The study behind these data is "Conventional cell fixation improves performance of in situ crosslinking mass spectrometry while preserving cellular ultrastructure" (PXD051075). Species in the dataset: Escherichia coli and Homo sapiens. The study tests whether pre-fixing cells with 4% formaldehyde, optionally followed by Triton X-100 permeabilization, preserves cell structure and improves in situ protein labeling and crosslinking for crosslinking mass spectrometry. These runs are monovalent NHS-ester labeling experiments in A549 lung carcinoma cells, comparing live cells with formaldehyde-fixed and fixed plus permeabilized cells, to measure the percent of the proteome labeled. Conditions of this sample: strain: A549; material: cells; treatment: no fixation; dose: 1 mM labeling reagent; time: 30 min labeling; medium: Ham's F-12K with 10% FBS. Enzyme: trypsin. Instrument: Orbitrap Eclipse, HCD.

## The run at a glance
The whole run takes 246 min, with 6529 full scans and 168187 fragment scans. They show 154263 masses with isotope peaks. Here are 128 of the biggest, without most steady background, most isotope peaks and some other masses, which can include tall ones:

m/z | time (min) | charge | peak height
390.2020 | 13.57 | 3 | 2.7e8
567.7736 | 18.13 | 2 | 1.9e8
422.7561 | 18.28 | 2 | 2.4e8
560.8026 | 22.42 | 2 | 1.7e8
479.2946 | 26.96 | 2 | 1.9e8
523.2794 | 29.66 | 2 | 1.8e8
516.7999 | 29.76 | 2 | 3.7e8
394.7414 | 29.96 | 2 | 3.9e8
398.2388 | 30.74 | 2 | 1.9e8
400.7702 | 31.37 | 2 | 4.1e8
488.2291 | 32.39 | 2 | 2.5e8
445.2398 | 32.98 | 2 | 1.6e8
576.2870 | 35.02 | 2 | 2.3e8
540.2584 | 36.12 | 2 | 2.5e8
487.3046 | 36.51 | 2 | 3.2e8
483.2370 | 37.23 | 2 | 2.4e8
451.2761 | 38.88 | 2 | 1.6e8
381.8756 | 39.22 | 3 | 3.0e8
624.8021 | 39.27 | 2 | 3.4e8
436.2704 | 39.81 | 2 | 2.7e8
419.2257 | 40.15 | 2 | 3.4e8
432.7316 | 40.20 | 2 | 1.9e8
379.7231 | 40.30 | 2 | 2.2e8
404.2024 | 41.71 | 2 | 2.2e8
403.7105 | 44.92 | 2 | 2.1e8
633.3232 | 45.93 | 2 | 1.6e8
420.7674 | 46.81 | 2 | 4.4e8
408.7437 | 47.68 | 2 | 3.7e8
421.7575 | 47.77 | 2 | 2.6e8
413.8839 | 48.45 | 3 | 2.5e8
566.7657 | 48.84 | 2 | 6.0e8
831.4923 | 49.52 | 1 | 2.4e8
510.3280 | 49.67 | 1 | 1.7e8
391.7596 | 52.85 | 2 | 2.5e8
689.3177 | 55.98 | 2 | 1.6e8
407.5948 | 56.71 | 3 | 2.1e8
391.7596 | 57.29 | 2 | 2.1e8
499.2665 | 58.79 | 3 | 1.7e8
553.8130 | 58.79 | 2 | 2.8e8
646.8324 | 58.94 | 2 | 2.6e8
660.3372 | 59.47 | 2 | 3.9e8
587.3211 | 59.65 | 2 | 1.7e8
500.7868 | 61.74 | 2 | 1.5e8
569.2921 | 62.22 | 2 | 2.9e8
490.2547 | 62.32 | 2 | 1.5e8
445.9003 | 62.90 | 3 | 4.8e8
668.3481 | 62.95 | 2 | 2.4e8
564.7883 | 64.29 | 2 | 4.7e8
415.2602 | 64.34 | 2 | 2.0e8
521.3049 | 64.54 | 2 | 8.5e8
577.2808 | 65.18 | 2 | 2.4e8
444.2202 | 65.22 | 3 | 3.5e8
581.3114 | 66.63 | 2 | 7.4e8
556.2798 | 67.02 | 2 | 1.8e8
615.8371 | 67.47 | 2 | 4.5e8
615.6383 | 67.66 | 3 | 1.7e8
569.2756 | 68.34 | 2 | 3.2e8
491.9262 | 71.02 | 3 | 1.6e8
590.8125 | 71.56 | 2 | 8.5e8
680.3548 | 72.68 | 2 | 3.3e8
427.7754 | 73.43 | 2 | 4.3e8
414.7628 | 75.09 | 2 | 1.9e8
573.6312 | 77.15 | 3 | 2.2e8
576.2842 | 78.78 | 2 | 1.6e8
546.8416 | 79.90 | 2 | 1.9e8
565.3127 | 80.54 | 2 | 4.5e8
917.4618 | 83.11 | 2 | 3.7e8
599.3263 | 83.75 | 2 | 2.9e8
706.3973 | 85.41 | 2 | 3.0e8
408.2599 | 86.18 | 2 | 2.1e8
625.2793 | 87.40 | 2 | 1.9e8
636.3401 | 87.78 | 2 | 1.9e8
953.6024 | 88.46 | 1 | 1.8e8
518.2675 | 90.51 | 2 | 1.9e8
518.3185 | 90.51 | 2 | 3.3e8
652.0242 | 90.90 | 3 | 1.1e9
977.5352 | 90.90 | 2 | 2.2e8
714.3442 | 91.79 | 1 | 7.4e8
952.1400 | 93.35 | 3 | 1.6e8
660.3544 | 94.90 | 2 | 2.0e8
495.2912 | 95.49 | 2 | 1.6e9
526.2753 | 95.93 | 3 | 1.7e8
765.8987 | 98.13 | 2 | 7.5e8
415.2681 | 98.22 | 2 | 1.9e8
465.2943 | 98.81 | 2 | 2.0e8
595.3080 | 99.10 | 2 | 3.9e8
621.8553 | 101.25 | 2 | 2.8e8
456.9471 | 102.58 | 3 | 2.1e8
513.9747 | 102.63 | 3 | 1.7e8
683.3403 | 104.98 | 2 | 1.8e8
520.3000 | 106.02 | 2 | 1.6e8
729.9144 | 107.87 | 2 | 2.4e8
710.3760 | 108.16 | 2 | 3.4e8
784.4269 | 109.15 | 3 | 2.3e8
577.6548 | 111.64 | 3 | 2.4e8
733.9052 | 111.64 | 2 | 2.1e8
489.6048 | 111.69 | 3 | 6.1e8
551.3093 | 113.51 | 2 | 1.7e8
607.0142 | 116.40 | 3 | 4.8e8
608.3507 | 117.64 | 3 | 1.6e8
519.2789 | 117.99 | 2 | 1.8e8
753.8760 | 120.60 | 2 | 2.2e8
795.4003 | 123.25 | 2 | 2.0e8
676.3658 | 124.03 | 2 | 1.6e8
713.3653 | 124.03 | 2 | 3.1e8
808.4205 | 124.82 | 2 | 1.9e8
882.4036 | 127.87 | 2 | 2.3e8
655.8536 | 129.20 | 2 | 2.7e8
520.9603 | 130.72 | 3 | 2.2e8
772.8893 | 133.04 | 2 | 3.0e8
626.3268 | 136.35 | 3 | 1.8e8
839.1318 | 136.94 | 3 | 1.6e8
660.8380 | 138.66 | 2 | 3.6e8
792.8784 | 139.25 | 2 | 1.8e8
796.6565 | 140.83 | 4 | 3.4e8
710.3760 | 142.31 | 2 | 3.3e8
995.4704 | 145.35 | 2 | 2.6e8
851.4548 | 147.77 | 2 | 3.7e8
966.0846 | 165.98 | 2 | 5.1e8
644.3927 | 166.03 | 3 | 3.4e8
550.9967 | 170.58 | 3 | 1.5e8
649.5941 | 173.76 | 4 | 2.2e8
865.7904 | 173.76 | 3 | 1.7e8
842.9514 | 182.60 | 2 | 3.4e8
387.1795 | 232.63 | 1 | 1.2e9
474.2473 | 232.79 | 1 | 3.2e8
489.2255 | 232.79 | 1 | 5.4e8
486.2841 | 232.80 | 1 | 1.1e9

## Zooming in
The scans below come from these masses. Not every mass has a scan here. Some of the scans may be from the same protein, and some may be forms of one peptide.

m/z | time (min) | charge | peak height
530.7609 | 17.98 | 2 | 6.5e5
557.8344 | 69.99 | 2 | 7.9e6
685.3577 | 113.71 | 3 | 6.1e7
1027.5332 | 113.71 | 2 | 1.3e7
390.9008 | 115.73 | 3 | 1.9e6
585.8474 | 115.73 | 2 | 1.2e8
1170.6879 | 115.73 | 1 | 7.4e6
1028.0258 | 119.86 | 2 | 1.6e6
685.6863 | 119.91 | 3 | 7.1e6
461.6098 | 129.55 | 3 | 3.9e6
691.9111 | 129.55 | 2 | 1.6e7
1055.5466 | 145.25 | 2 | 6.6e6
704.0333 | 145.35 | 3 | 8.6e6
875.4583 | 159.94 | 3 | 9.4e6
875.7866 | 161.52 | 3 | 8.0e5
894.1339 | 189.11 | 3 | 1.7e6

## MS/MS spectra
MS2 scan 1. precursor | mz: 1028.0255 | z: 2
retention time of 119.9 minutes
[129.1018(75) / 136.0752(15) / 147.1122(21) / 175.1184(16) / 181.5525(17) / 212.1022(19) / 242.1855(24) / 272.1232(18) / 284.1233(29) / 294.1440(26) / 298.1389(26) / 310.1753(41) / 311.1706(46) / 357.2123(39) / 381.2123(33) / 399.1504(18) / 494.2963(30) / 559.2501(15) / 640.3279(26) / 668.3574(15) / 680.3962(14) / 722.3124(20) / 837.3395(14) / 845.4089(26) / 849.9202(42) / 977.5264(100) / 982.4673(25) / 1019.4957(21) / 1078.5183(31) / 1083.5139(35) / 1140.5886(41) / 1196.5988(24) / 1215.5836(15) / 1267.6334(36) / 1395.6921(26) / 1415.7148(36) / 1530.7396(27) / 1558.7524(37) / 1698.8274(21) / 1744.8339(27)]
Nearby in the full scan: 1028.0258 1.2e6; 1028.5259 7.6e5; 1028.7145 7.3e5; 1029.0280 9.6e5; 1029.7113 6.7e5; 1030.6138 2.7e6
Annotated peaks: y1-18 129.1018 | imm. Y 136.0752 | y1 147.1122 | b2 242.1855 | int(DPA) 284.1233 | int(PAE) 298.1389 | y2 310.1753 | b3 357.2123 | y3 381.2123 | int(DPAN[+0.9840]) 399.1504 | y4 494.2963 | int(PAN[+0.9840]FQ) 559.2501 | b6 640.3279 | y6 680.3962 | int(PAN[+0.9840]FQY) 722.3124 | y15^2 849.9202 | y9 977.5264 | b9 1078.5183 | y10 1140.5886 | y12 1415.7148 | y13 1530.7396 | y15 1698.8274
Interpretation: LKDPAN[+0.9840]FQYPAESVLAYK
Match probability: 0.99
Could also be: n/a
Source protein: NAD(P)H dehydrogenase [quinone] 1 (NQO1, P15559)

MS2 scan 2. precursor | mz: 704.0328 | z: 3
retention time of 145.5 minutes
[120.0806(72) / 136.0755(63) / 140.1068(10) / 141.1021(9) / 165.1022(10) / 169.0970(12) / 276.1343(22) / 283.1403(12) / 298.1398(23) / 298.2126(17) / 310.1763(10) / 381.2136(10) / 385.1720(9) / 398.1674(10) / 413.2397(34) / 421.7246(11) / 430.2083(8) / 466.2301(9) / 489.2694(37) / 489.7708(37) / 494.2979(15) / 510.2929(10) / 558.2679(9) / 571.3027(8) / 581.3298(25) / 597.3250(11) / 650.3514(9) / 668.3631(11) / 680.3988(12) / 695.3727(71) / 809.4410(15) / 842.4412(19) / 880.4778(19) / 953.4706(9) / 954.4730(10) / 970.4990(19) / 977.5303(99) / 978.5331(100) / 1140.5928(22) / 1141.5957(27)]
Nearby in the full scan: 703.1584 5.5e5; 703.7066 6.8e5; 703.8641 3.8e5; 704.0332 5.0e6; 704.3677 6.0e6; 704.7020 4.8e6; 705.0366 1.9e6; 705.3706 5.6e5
Relative to scan 1, the neutral mass is about 55.04 Da heavier. Recurring here: that scan's y2, y3, y4, y6, y9 and y10. Moved by the same mass: that scan's b6 to 695.3727.
Annotated peaks: imm. F 120.0806 | imm. Y 136.0755 | int(PA-28) 141.1021 | int(PA) 169.0970 | int(FQ) 276.1343 | int(PAN) 283.1403 | int(PAE) 298.1398 | b2 298.2126 | y2 310.1763 | y3 381.2136 | int(PAES) 385.1720 | int(DPAN) 398.1674 | b3 413.2397 | b7^2 421.7246 | int(PANF) 430.2083 | y9^2 489.2694 | y9^2 M+1 489.7708 | y4 494.2979 | b4 510.2929 | int(PANFQ) 558.2679 | b5 581.3298 | int(PAESVL) 597.3250 | y6 680.3988 | b6 695.3727 | y7 809.4410 | b7 842.4412 | y8 880.4778 | b8-17 953.4706 | b8-17 M+1 954.4730 | b8 970.4990 | y9 977.5303 | y9 M+1 978.5331 | y10 1140.5928 | y10 M+1 1141.5957
Interpretation: LK[+56.0262]DPANFQYPAESVLAYK
Match probability: 0.65
Could also be: n/a
Source protein: NAD(P)H dehydrogenase [quinone] 1 (NQO1, P15559), if the peptide is right

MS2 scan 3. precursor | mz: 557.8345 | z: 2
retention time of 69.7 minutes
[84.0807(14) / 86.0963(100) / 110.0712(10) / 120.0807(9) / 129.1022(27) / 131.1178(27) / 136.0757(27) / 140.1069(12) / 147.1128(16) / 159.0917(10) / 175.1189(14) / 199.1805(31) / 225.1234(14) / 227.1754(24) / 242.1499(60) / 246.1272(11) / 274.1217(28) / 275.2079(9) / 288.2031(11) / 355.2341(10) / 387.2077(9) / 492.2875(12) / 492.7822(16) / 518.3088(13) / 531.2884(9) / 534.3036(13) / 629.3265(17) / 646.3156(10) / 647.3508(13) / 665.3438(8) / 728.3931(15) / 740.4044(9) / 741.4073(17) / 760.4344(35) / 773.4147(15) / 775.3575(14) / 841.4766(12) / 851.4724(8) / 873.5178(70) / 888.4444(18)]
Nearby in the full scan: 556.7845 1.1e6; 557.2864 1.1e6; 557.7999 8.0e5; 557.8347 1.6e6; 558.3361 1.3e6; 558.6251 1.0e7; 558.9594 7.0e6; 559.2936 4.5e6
Annotated peaks: imm. K-17 84.0807 | imm. L/I 86.0963 | y1-18 129.1022 | y1 147.1128 | imm. W 159.0917 | int(IL-28) 199.1805 | b2-17 225.1234 | int(IL) 227.1754 | b2 242.1499 | y2 275.2079 | b3 355.2341 | y8-18^2 492.2875 | y8-17^2 492.7822 | y4 518.3088 | y5 647.3508 | y6 760.4344 | y7 873.5178
Interpretation: IQILEGWKK
Match probability: 0.99
Could also be: n/a
Source protein: NAD(P)H dehydrogenase [quinone] 1 (NQO1, P15559)

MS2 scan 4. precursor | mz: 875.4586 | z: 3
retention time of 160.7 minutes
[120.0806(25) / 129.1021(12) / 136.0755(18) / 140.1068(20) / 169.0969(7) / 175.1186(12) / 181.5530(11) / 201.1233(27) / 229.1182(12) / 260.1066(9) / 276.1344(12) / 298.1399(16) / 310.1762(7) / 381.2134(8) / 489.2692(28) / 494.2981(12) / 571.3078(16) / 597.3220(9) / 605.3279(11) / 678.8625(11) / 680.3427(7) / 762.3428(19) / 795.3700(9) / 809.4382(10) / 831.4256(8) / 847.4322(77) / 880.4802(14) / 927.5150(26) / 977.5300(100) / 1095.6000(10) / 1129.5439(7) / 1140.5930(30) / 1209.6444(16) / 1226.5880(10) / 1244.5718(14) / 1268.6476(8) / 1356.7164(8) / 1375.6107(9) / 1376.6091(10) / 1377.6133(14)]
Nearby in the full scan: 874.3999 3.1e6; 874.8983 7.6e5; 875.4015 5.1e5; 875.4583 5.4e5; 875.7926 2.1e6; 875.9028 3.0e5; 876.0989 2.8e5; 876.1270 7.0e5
Compared with scan 1, this peptide measures about 569.32 Da heavier. The peaks in common include that scan's y2, y3, y4, y9 and y10. Shifted by that mass: that scan's b6 to 1209.6444 (b11 here).
Annotated peaks: imm. F 120.0806 | y1-18 129.1021 | imm. Y 136.0755 | int(PA) 169.0969 | a2 201.1233 | b2 229.1182 | int(FQ) 276.1344 | int(PAE) 298.1399 | y2 310.1762 | y3 381.2134 | y9^2 489.2692 | y4 494.2981 | b5 571.3078 | int(PAESVL) 597.3220 | b11^2 605.3279 | b12^2 678.8625 | y7 809.4382 | y8 880.4802 | b8 927.5150 | y9 977.5300 | b10 1095.6000 | y10 1140.5930 | b11 1209.6444 | y11 1268.6476 | b12 1356.7164
Interpretation: DITGK[+56.0262]LKDPANFQYPAESVLAYK
Match probability: 0.80
Could also be: DITGKLK[+56.0262]DPANFQYPAESVLAYK (prob. 0.05)
Source protein: NAD(P)H dehydrogenase [quinone] 1 (NQO1, P15559)

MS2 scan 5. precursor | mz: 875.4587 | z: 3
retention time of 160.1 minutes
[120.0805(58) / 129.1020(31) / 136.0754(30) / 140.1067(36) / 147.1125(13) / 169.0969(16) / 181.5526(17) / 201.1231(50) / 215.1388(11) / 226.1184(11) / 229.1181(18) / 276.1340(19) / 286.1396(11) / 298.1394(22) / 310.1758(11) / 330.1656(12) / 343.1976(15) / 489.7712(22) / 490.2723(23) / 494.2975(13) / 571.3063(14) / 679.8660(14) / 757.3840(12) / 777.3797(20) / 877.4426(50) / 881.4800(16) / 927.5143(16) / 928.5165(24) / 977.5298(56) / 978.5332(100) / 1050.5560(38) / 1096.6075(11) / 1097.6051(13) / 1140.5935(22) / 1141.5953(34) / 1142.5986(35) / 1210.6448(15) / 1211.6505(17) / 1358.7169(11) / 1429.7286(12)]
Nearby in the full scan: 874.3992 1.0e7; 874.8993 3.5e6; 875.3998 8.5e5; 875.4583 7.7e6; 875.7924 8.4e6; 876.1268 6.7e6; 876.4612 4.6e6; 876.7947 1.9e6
Annotated peaks: imm. F 120.0805 | y1-18 129.1020 | imm. Y 136.0754 | y1 147.1125 | a2 201.1231 | b2 229.1181 | int(PAE) 298.1394 | y2 310.1758 | b3 330.1656 | int(TGK[+56.0262]) 343.1976 | y4 494.2975 | b5 571.3063 | b8 927.5143 | y9 977.5298 | y10 1140.5935
Interpretation: DITGK[+56.0262]LKDPANFQYPAESVLAYK
Match probability: 0.35
Could also be: n/a
Source protein: NAD(P)H dehydrogenase [quinone] 1 (NQO1, P15559), if the peptide is right

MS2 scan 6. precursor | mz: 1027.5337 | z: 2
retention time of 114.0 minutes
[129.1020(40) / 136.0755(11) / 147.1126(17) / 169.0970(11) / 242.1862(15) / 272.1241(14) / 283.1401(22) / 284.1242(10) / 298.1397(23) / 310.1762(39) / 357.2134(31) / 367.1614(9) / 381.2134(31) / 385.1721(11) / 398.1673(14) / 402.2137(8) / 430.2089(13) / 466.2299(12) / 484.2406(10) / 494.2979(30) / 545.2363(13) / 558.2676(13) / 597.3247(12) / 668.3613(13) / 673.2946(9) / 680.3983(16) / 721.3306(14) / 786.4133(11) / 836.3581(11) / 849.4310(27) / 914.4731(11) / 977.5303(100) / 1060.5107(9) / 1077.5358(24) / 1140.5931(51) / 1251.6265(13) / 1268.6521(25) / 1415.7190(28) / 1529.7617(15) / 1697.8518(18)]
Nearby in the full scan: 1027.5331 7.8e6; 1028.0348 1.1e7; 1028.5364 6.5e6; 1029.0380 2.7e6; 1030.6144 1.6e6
Against scan 1, the neutral mass is about 0.98 Da lighter. Shared peaks include scan 1's y1, y2, y3, y4, y6, y9, y10 and y12. Shifted by that mass, divided by the ion's charge: that scan's b9 to 1077.5358, y13 to 1529.7617, y15 to 1697.8518, y15^2 to 849.4310.
Annotated peaks: y1-18 129.1020 | imm. Y 136.0755 | y1 147.1126 | int(PA) 169.0970 | b2 242.1862 | int(PAN) 283.1401 | int(DPA) 284.1242 | int(PAE) 298.1397 | y2 310.1762 | b3 357.2134 | y3 381.2134 | int(PAES) 385.1721 | int(DPAN) 398.1673 | int(PANF) 430.2089 | int(PAESV) 484.2406 | y4 494.2979 | int(PANFQ) 558.2676 | int(PAESVL) 597.3247 | y6 680.3983 | int(PANFQY) 721.3306 | b7 786.4133 | y15^2 849.4310 | b8 914.4731 | y9 977.5303 | b9-17 1060.5107 | b9 1077.5358 | y10 1140.5931 | y11-17 1251.6265 | y11 1268.6521 | y12 1415.7190 | y13 1529.7617 | y15 1697.8518
Interpretation: LKDPANFQYPAESVLAYK
Match probability: 0.99
Could also be: n/a
Source protein: NAD(P)H dehydrogenase [quinone] 1 (NQO1, P15559)

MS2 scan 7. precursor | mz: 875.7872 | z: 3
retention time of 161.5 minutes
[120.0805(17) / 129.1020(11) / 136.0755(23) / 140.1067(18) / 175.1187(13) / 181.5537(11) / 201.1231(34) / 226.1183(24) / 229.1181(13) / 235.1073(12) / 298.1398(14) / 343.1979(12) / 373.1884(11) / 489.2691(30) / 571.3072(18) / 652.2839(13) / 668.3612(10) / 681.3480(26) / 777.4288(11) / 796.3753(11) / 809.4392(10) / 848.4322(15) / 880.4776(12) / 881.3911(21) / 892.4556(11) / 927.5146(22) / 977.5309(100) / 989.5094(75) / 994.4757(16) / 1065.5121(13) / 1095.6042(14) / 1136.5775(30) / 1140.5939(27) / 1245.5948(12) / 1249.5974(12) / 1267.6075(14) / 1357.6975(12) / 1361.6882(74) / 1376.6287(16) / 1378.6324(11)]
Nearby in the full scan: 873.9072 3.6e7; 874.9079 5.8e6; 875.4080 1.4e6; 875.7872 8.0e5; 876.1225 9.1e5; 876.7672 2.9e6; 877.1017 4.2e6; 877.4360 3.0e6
Annotated peaks: imm. F 120.0805 | y1-18 129.1020 | imm. Y 136.0755 | a2 201.1231 | b2 229.1181 | int(PAE) 298.1398 | b6^2 343.1979 | y9^2 489.2691 | b6-17 668.3612 | y7 809.4392 | y8 880.4776 | y9 977.5309 | y10 1140.5939
Interpretation: DITGK[+57.0215]LKDPANFQYPAESVLAYK
Match probability: 0.30
Could also be: DITGKLK[+57.0215]DPANFQYPAESVLAYK (prob. 0.05)
Source protein: NAD(P)H dehydrogenase [quinone] 1 (NQO1, P15559), if the peptide is right

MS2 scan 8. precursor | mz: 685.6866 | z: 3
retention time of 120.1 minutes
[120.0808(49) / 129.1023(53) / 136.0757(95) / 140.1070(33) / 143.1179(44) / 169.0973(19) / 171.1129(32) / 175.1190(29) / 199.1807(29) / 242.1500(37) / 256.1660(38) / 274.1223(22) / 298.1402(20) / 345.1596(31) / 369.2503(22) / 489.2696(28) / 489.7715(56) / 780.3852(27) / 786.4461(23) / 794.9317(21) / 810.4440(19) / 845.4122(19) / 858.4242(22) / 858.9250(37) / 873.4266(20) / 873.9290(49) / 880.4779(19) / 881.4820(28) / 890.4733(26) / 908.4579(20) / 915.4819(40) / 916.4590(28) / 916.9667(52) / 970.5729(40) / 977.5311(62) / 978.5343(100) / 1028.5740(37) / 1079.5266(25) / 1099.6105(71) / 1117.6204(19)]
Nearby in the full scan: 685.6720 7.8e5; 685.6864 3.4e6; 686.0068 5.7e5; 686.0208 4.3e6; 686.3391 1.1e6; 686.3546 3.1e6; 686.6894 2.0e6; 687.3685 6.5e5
Annotated peaks: imm. F 120.0808 | y1-18 129.1023 | imm. Y 136.0757 | y9^2 489.2696 | b16^2 873.4266 | y8 880.4779 | y9 977.5311
Interpretation: LKDPAN[+0.9840]FQYPAESVLAYK
Match probability: 0.35
Could also be: LKDPANFQ[+0.9840]YPAESVLAYK (prob. 0.05)
Source protein: NAD(P)H dehydrogenase [quinone] 1 (NQO1, P15559), if the peptide is right

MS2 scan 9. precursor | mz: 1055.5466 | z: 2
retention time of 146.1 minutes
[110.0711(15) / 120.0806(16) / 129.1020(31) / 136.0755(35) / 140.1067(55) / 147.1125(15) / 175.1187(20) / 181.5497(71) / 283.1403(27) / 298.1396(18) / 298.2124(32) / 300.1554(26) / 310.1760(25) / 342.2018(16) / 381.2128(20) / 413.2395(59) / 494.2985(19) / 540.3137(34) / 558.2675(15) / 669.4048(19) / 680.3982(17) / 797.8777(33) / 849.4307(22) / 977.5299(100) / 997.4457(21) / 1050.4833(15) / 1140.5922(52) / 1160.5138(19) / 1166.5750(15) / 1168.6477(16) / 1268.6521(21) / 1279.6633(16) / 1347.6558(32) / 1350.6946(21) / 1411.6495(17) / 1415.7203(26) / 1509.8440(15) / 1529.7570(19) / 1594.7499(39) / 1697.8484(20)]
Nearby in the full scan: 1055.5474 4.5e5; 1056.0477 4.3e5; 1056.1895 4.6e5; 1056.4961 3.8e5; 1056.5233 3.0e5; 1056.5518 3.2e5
Relative to scan 6, this peptide measures about 56.03 Da heavier. Recurring here: scan 6's y6, y9, y10, y11, y12, y13, y15 and y15^2. Moved by the same mass: scan 6's b2 to 298.2124, b3 to 413.2395.
Annotated peaks: imm. F 120.0806 | y1-18 129.1020 | imm. Y 136.0755 | y1 147.1125 | int(PAN) 283.1403 | int(PAE) 298.1396 | b2 298.2124 | int(K[+56.0262]D) 300.1554 | y2 310.1760 | y3 381.2128 | b3 413.2395 | y4 494.2985 | int(PANFQ) 558.2675 | y6 680.3982 | y15^2 849.4307 | y9 977.5299 | y10 1140.5922 | y11 1268.6521 | y12 1415.7203 | y13 1529.7570 | y15 1697.8484
Interpretation: LK[+56.0262]DPANFQYPAESVLAYK
Match probability: 0.90
Could also be: n/a
Source protein: NAD(P)H dehydrogenase [quinone] 1 (NQO1, P15559)

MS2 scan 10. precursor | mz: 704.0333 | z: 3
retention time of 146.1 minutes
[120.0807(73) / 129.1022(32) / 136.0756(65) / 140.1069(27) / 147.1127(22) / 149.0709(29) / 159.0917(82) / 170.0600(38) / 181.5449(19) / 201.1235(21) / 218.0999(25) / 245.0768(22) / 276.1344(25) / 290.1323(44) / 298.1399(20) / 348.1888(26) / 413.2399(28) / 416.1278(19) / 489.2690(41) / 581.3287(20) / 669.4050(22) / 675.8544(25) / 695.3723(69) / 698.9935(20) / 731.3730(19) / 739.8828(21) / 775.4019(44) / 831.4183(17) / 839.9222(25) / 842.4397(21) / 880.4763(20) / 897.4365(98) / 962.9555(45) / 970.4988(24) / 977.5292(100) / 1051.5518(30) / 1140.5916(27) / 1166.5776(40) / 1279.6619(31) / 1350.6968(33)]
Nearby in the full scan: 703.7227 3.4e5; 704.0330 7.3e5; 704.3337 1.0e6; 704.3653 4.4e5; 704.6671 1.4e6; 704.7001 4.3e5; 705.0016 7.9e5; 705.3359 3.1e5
Annotated peaks: -
Interpretation: not identified

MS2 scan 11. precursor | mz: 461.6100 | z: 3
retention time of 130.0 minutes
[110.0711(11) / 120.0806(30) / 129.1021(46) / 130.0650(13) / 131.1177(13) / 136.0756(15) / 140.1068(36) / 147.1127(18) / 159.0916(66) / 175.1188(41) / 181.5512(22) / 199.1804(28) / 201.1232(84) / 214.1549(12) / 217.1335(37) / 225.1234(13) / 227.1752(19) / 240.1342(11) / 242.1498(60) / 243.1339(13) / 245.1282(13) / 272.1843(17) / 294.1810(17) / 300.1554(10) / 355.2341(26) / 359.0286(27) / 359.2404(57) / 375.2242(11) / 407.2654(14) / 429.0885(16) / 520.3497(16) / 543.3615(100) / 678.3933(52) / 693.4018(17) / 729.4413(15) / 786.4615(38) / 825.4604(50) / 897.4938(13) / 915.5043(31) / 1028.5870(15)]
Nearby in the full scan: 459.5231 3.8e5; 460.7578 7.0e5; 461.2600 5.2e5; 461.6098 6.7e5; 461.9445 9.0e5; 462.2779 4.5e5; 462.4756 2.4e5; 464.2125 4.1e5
Against scan 3, the neutral mass is about 268.15 Da heavier. Shared peaks include scan 3's b2 and b3. Shifted by that mass: that scan's y2 to 543.3615 (y3 here), y4 to 786.4615 (y5 here), y5 to 915.5043 (y6 here), y6 to 1028.5870 (y7 here).
Annotated peaks: imm. W 159.0916 | y1 175.1188 | int(IL-28) 199.1804 | a2 214.1549 | b2-17 225.1234 | int(IL) 227.1752 | b2 242.1498 | int(LE) 243.1339 | y3^2 272.1843 | int(LEG) 300.1554 | b3 355.2341 | y2 359.2404 | y3 543.3615 | y4 729.4413 | y5 786.4615 | y6-18 897.4938 | y6 915.5043 | y7 1028.5870
Interpretation: IQILEGWK[+56.0262]K[+56.0262]R
Match probability: 0.90
Could also be: n/a
Source protein: NAD(P)H dehydrogenase [quinone] 1 (NQO1, P15559)

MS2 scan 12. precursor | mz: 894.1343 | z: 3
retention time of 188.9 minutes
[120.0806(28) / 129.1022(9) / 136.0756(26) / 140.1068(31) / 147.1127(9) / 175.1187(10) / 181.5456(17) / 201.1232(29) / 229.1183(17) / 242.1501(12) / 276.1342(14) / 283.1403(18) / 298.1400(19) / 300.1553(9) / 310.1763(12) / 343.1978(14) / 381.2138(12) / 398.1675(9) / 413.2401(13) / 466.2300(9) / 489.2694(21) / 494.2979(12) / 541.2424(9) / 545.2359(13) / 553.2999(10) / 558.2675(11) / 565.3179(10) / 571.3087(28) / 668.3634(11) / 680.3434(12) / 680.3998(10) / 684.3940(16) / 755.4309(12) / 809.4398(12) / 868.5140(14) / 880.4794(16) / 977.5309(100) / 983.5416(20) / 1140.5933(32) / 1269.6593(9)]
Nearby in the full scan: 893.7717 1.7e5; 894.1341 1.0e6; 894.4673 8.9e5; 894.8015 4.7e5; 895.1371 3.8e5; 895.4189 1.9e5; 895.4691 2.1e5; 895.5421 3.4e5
Against scan 9, the neutral mass is about 570.30 Da heavier. The peaks in common include that scan's y1, y2, y3, y4, y6, y9 and y10. Moved by the same mass: that scan's b2 to 868.5140 (b7 here), b3 to 983.5416 (b8 here).
Annotated peaks: imm. F 120.0806 | y1-18 129.1022 | imm. Y 136.0756 | y1 147.1127 | a2 201.1232 | b2 229.1183 | int(GK[+56.0262]) 242.1501 | int(FQ) 276.1342 | int(PAN) 283.1403 | int(PAE) 298.1400 | int(K[+56.0262]D) 300.1553 | y2 310.1763 | int(TGK[+56.0262]) 343.1978 | y3 381.2138 | int(DPAN) 398.1675 | int(LK[+56.0262]D) 413.2401 | y9^2 489.2694 | y4 494.2979 | b5-18 553.2999 | int(PANFQ) 558.2675 | b5 571.3087 | y6 680.3998 | b6 684.3940 | y7 809.4398 | b7 868.5140 | y8 880.4794 | y9 977.5309 | b8 983.5416 | y10 1140.5933
Interpretation: DITGK[+56.0262]LK[+56.0262]DPANFQYPAESVLAYK
Match probability: 0.90
Could also be: n/a
Source protein: NAD(P)H dehydrogenase [quinone] 1 (NQO1, P15559)

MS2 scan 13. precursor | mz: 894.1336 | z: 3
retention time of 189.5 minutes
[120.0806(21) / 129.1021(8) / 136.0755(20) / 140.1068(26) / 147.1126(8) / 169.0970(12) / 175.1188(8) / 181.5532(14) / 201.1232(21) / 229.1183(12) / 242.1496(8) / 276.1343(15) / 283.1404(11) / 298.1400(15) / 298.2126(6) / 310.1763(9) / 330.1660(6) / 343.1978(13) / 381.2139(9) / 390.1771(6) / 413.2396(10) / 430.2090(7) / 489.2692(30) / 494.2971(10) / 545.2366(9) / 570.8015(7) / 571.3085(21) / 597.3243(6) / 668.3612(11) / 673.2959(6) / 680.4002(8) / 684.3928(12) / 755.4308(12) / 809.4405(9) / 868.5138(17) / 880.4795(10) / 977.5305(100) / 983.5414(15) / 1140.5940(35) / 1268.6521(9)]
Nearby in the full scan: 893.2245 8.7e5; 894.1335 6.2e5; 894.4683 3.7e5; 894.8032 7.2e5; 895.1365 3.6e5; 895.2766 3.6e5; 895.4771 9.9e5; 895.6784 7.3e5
Same precursor as scan 12. Shared peaks include scan 12's y3, y4, y6, y7, y8, y9, y9^2 and y10.
Annotated peaks: imm. F 120.0806 | y1-18 129.1021 | imm. Y 136.0755 | y1 147.1126 | int(PA) 169.0970 | a2 201.1232 | b2 229.1183 | int(GK[+56.0262]) 242.1496 | int(FQ) 276.1343 | int(PAN) 283.1404 | int(PAE) 298.1400 | int(K[+56.0262]L) 298.2126 | y2 310.1763 | b3 330.1660 | int(TGK[+56.0262]) 343.1978 | y3 381.2139 | int(NFQ) 390.1771 | int(LK[+56.0262]D) 413.2396 | int(PANF) 430.2090 | y9^2 489.2692 | y4 494.2971 | y10^2 570.8015 | b5 571.3085 | int(PAESVL) 597.3243 | y6 680.4002 | b6 684.3928 | y7 809.4405 | b7 868.5138 | y8 880.4795 | y9 977.5305 | b8 983.5414 | y10 1140.5940 | y11 1268.6521
Interpretation: DITGK[+56.0262]LK[+56.0262]DPANFQYPAESVLAYK
Match probability: 0.90
Could also be: n/a
Source protein: NAD(P)H dehydrogenase [quinone] 1 (NQO1, P15559)

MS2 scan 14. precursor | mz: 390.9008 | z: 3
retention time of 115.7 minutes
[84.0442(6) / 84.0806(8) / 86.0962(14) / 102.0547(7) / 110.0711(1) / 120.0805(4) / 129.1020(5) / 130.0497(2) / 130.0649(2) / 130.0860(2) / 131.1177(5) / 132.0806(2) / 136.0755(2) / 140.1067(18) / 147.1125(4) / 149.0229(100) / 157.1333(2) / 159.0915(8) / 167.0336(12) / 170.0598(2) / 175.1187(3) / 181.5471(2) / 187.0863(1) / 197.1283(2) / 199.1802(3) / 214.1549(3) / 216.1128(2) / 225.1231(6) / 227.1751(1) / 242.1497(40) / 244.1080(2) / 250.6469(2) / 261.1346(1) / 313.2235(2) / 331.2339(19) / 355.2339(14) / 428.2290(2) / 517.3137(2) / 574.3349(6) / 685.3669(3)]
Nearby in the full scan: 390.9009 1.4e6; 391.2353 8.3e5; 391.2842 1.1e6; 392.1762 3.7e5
Relative to scan 3, the neutral mass is about 56.03 Da heavier. Shared peaks include that scan's b2, b3 and y1. Shifted by that mass: scan 3's y2 to 331.2339, y4 to 574.3349.
Annotated peaks: imm. E-18 84.0442 | imm. K-17 84.0806 | imm. L/I 86.0962 | imm. E 102.0547 | y1-18 129.1020 | y1-17 130.0860 | y1 147.1125 | imm. W 159.0915 | a2 214.1549 | b2-17 225.1231 | b2 242.1497 | y3-17^2 250.6469 | y2-18 313.2235 | y2 331.2339 | b3 355.2339 | int(GWK[+56.0262]) 428.2290 | y3 517.3137 | y4 574.3349 | y5-18 685.3669
Interpretation: IQILEGWK[+56.0262]K
Match probability: 0.90
Could also be: n/a
Source protein: NAD(P)H dehydrogenase [quinone] 1 (NQO1, P15559)

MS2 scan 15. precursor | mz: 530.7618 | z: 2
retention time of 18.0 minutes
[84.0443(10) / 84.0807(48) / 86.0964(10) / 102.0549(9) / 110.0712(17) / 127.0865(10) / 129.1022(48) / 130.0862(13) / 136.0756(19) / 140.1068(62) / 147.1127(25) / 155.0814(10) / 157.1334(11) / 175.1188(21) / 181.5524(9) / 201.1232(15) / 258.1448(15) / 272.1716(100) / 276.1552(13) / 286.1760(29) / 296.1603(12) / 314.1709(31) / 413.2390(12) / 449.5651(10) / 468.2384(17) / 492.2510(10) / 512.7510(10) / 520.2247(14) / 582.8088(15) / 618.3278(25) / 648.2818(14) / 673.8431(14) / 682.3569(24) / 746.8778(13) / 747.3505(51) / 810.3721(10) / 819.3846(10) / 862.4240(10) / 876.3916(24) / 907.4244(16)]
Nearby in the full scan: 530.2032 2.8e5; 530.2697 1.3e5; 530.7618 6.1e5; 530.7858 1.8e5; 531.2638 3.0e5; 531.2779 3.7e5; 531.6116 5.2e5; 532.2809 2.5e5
Annotated peaks: imm. E-18 84.0443 | imm. K-17 84.0807 | imm. E 102.0549 | y1-18 129.1022 | y1-17 130.0862 | y1 147.1127 | a1 157.1334 | y2-18 258.1448 | y2 276.1552 | a2 286.1760 | b2-18 296.1603 | b2 314.1709 | b3 413.2390 | y4 520.2247 | y5 648.2818 | y6 747.3505 | y7 876.3916
Interpretation: K[+56.0262]EVQDEEK
Match probability: 0.80
Could also be: [+56.0262]-KEVQDEEK (prob. 0.10)
Source protein: NAD(P)H dehydrogenase [quinone] 1 (NQO1, P15559)

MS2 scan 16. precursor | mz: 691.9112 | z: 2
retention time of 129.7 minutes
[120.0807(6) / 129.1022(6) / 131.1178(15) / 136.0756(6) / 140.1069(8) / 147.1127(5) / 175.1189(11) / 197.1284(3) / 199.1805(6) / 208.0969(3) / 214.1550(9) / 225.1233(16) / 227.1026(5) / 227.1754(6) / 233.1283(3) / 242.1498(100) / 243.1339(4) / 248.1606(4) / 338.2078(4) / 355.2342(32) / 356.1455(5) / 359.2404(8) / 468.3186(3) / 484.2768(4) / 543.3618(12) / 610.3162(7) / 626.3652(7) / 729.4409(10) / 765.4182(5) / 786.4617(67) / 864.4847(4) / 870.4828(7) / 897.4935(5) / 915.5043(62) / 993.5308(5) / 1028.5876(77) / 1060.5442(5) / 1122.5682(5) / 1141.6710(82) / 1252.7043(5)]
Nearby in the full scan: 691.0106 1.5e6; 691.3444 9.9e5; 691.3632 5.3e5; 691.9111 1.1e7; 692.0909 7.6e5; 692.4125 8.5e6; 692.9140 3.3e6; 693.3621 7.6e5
Same neutral mass as scan 11, at another charge and at about the same time. The peaks in common include that scan's b3, y1, y2, y3, y4, y5, y6 and y7.
Annotated peaks: y1 175.1189 | int(IL-28) 199.1805 | a2 214.1550 | b2-17 225.1233 | int(IL) 227.1754 | b2 242.1498 | int(LE) 243.1339 | b3-17 338.2078 | b3 355.2342 | y2 359.2404 | b4 468.3186 | int(QILE) 484.2768 | y3 543.3618 | y9-18^2 626.3652 | y4 729.4409 | y5 786.4617 | y6-18 897.4935 | y6 915.5043 | y7 1028.5876 | y8 1141.6710 | y9-17 1252.7043
Interpretation: IQILEGWK[+56.0262]K[+56.0262]R
Match probability: 0.90
Could also be: n/a
Source protein: NAD(P)H dehydrogenase [quinone] 1 (NQO1, P15559)

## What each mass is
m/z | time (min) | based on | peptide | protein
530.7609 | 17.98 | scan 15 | K[+56.0262]EVQDEEK (site uncertain) | NQO1
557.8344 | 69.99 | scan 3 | IQILEGWKK | NQO1
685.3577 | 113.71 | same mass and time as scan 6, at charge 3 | LKDPANFQYPAESVLAYK | NQO1
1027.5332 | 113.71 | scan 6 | LKDPANFQYPAESVLAYK | NQO1
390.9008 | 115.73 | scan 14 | IQILEGWK[+56.0262]K | NQO1
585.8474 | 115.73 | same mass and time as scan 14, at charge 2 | IQILEGWK[+56.0262]K | NQO1
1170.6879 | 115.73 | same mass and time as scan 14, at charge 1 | IQILEGWK[+56.0262]K | NQO1
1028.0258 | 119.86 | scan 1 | LKDPAN[+0.9840]FQYPAESVLAYK | NQO1
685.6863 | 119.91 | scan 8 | LKDPAN[+0.9840]FQYPAESVLAYK (only a guess) | NQO1, if the peptide is right
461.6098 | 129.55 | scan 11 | IQILEGWK[+56.0262]K[+56.0262]R | NQO1
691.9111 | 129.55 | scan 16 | IQILEGWK[+56.0262]K[+56.0262]R | NQO1
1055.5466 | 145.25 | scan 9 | LK[+56.0262]DPANFQYPAESVLAYK | NQO1
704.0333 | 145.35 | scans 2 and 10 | LK[+56.0262]DPANFQYPAESVLAYK (uncertain) | NQO1, if the peptide is right
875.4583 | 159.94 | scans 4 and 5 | DITGK[+56.0262]LKDPANFQYPAESVLAYK (site uncertain) | NQO1
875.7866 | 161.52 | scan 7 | DITGK[+57.0215]LKDPANFQYPAESVLAYK (only a guess) | NQO1, if the peptide is right
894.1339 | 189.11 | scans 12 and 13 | DITGK[+56.0262]LK[+56.0262]DPANFQYPAESVLAYK | NQO1

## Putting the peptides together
- Scans 1, 3, 4, 6, 9, 11, 12, 13, 14, 15 and 16: 5 peptides of NAD(P)H dehydrogenase [quinone] 1 (NQO1, P15559). These scans cover residues 55-77, 202-211 and 241-248 of its 274 residues. Scans 2, 5, 7 and 8 may belong here too.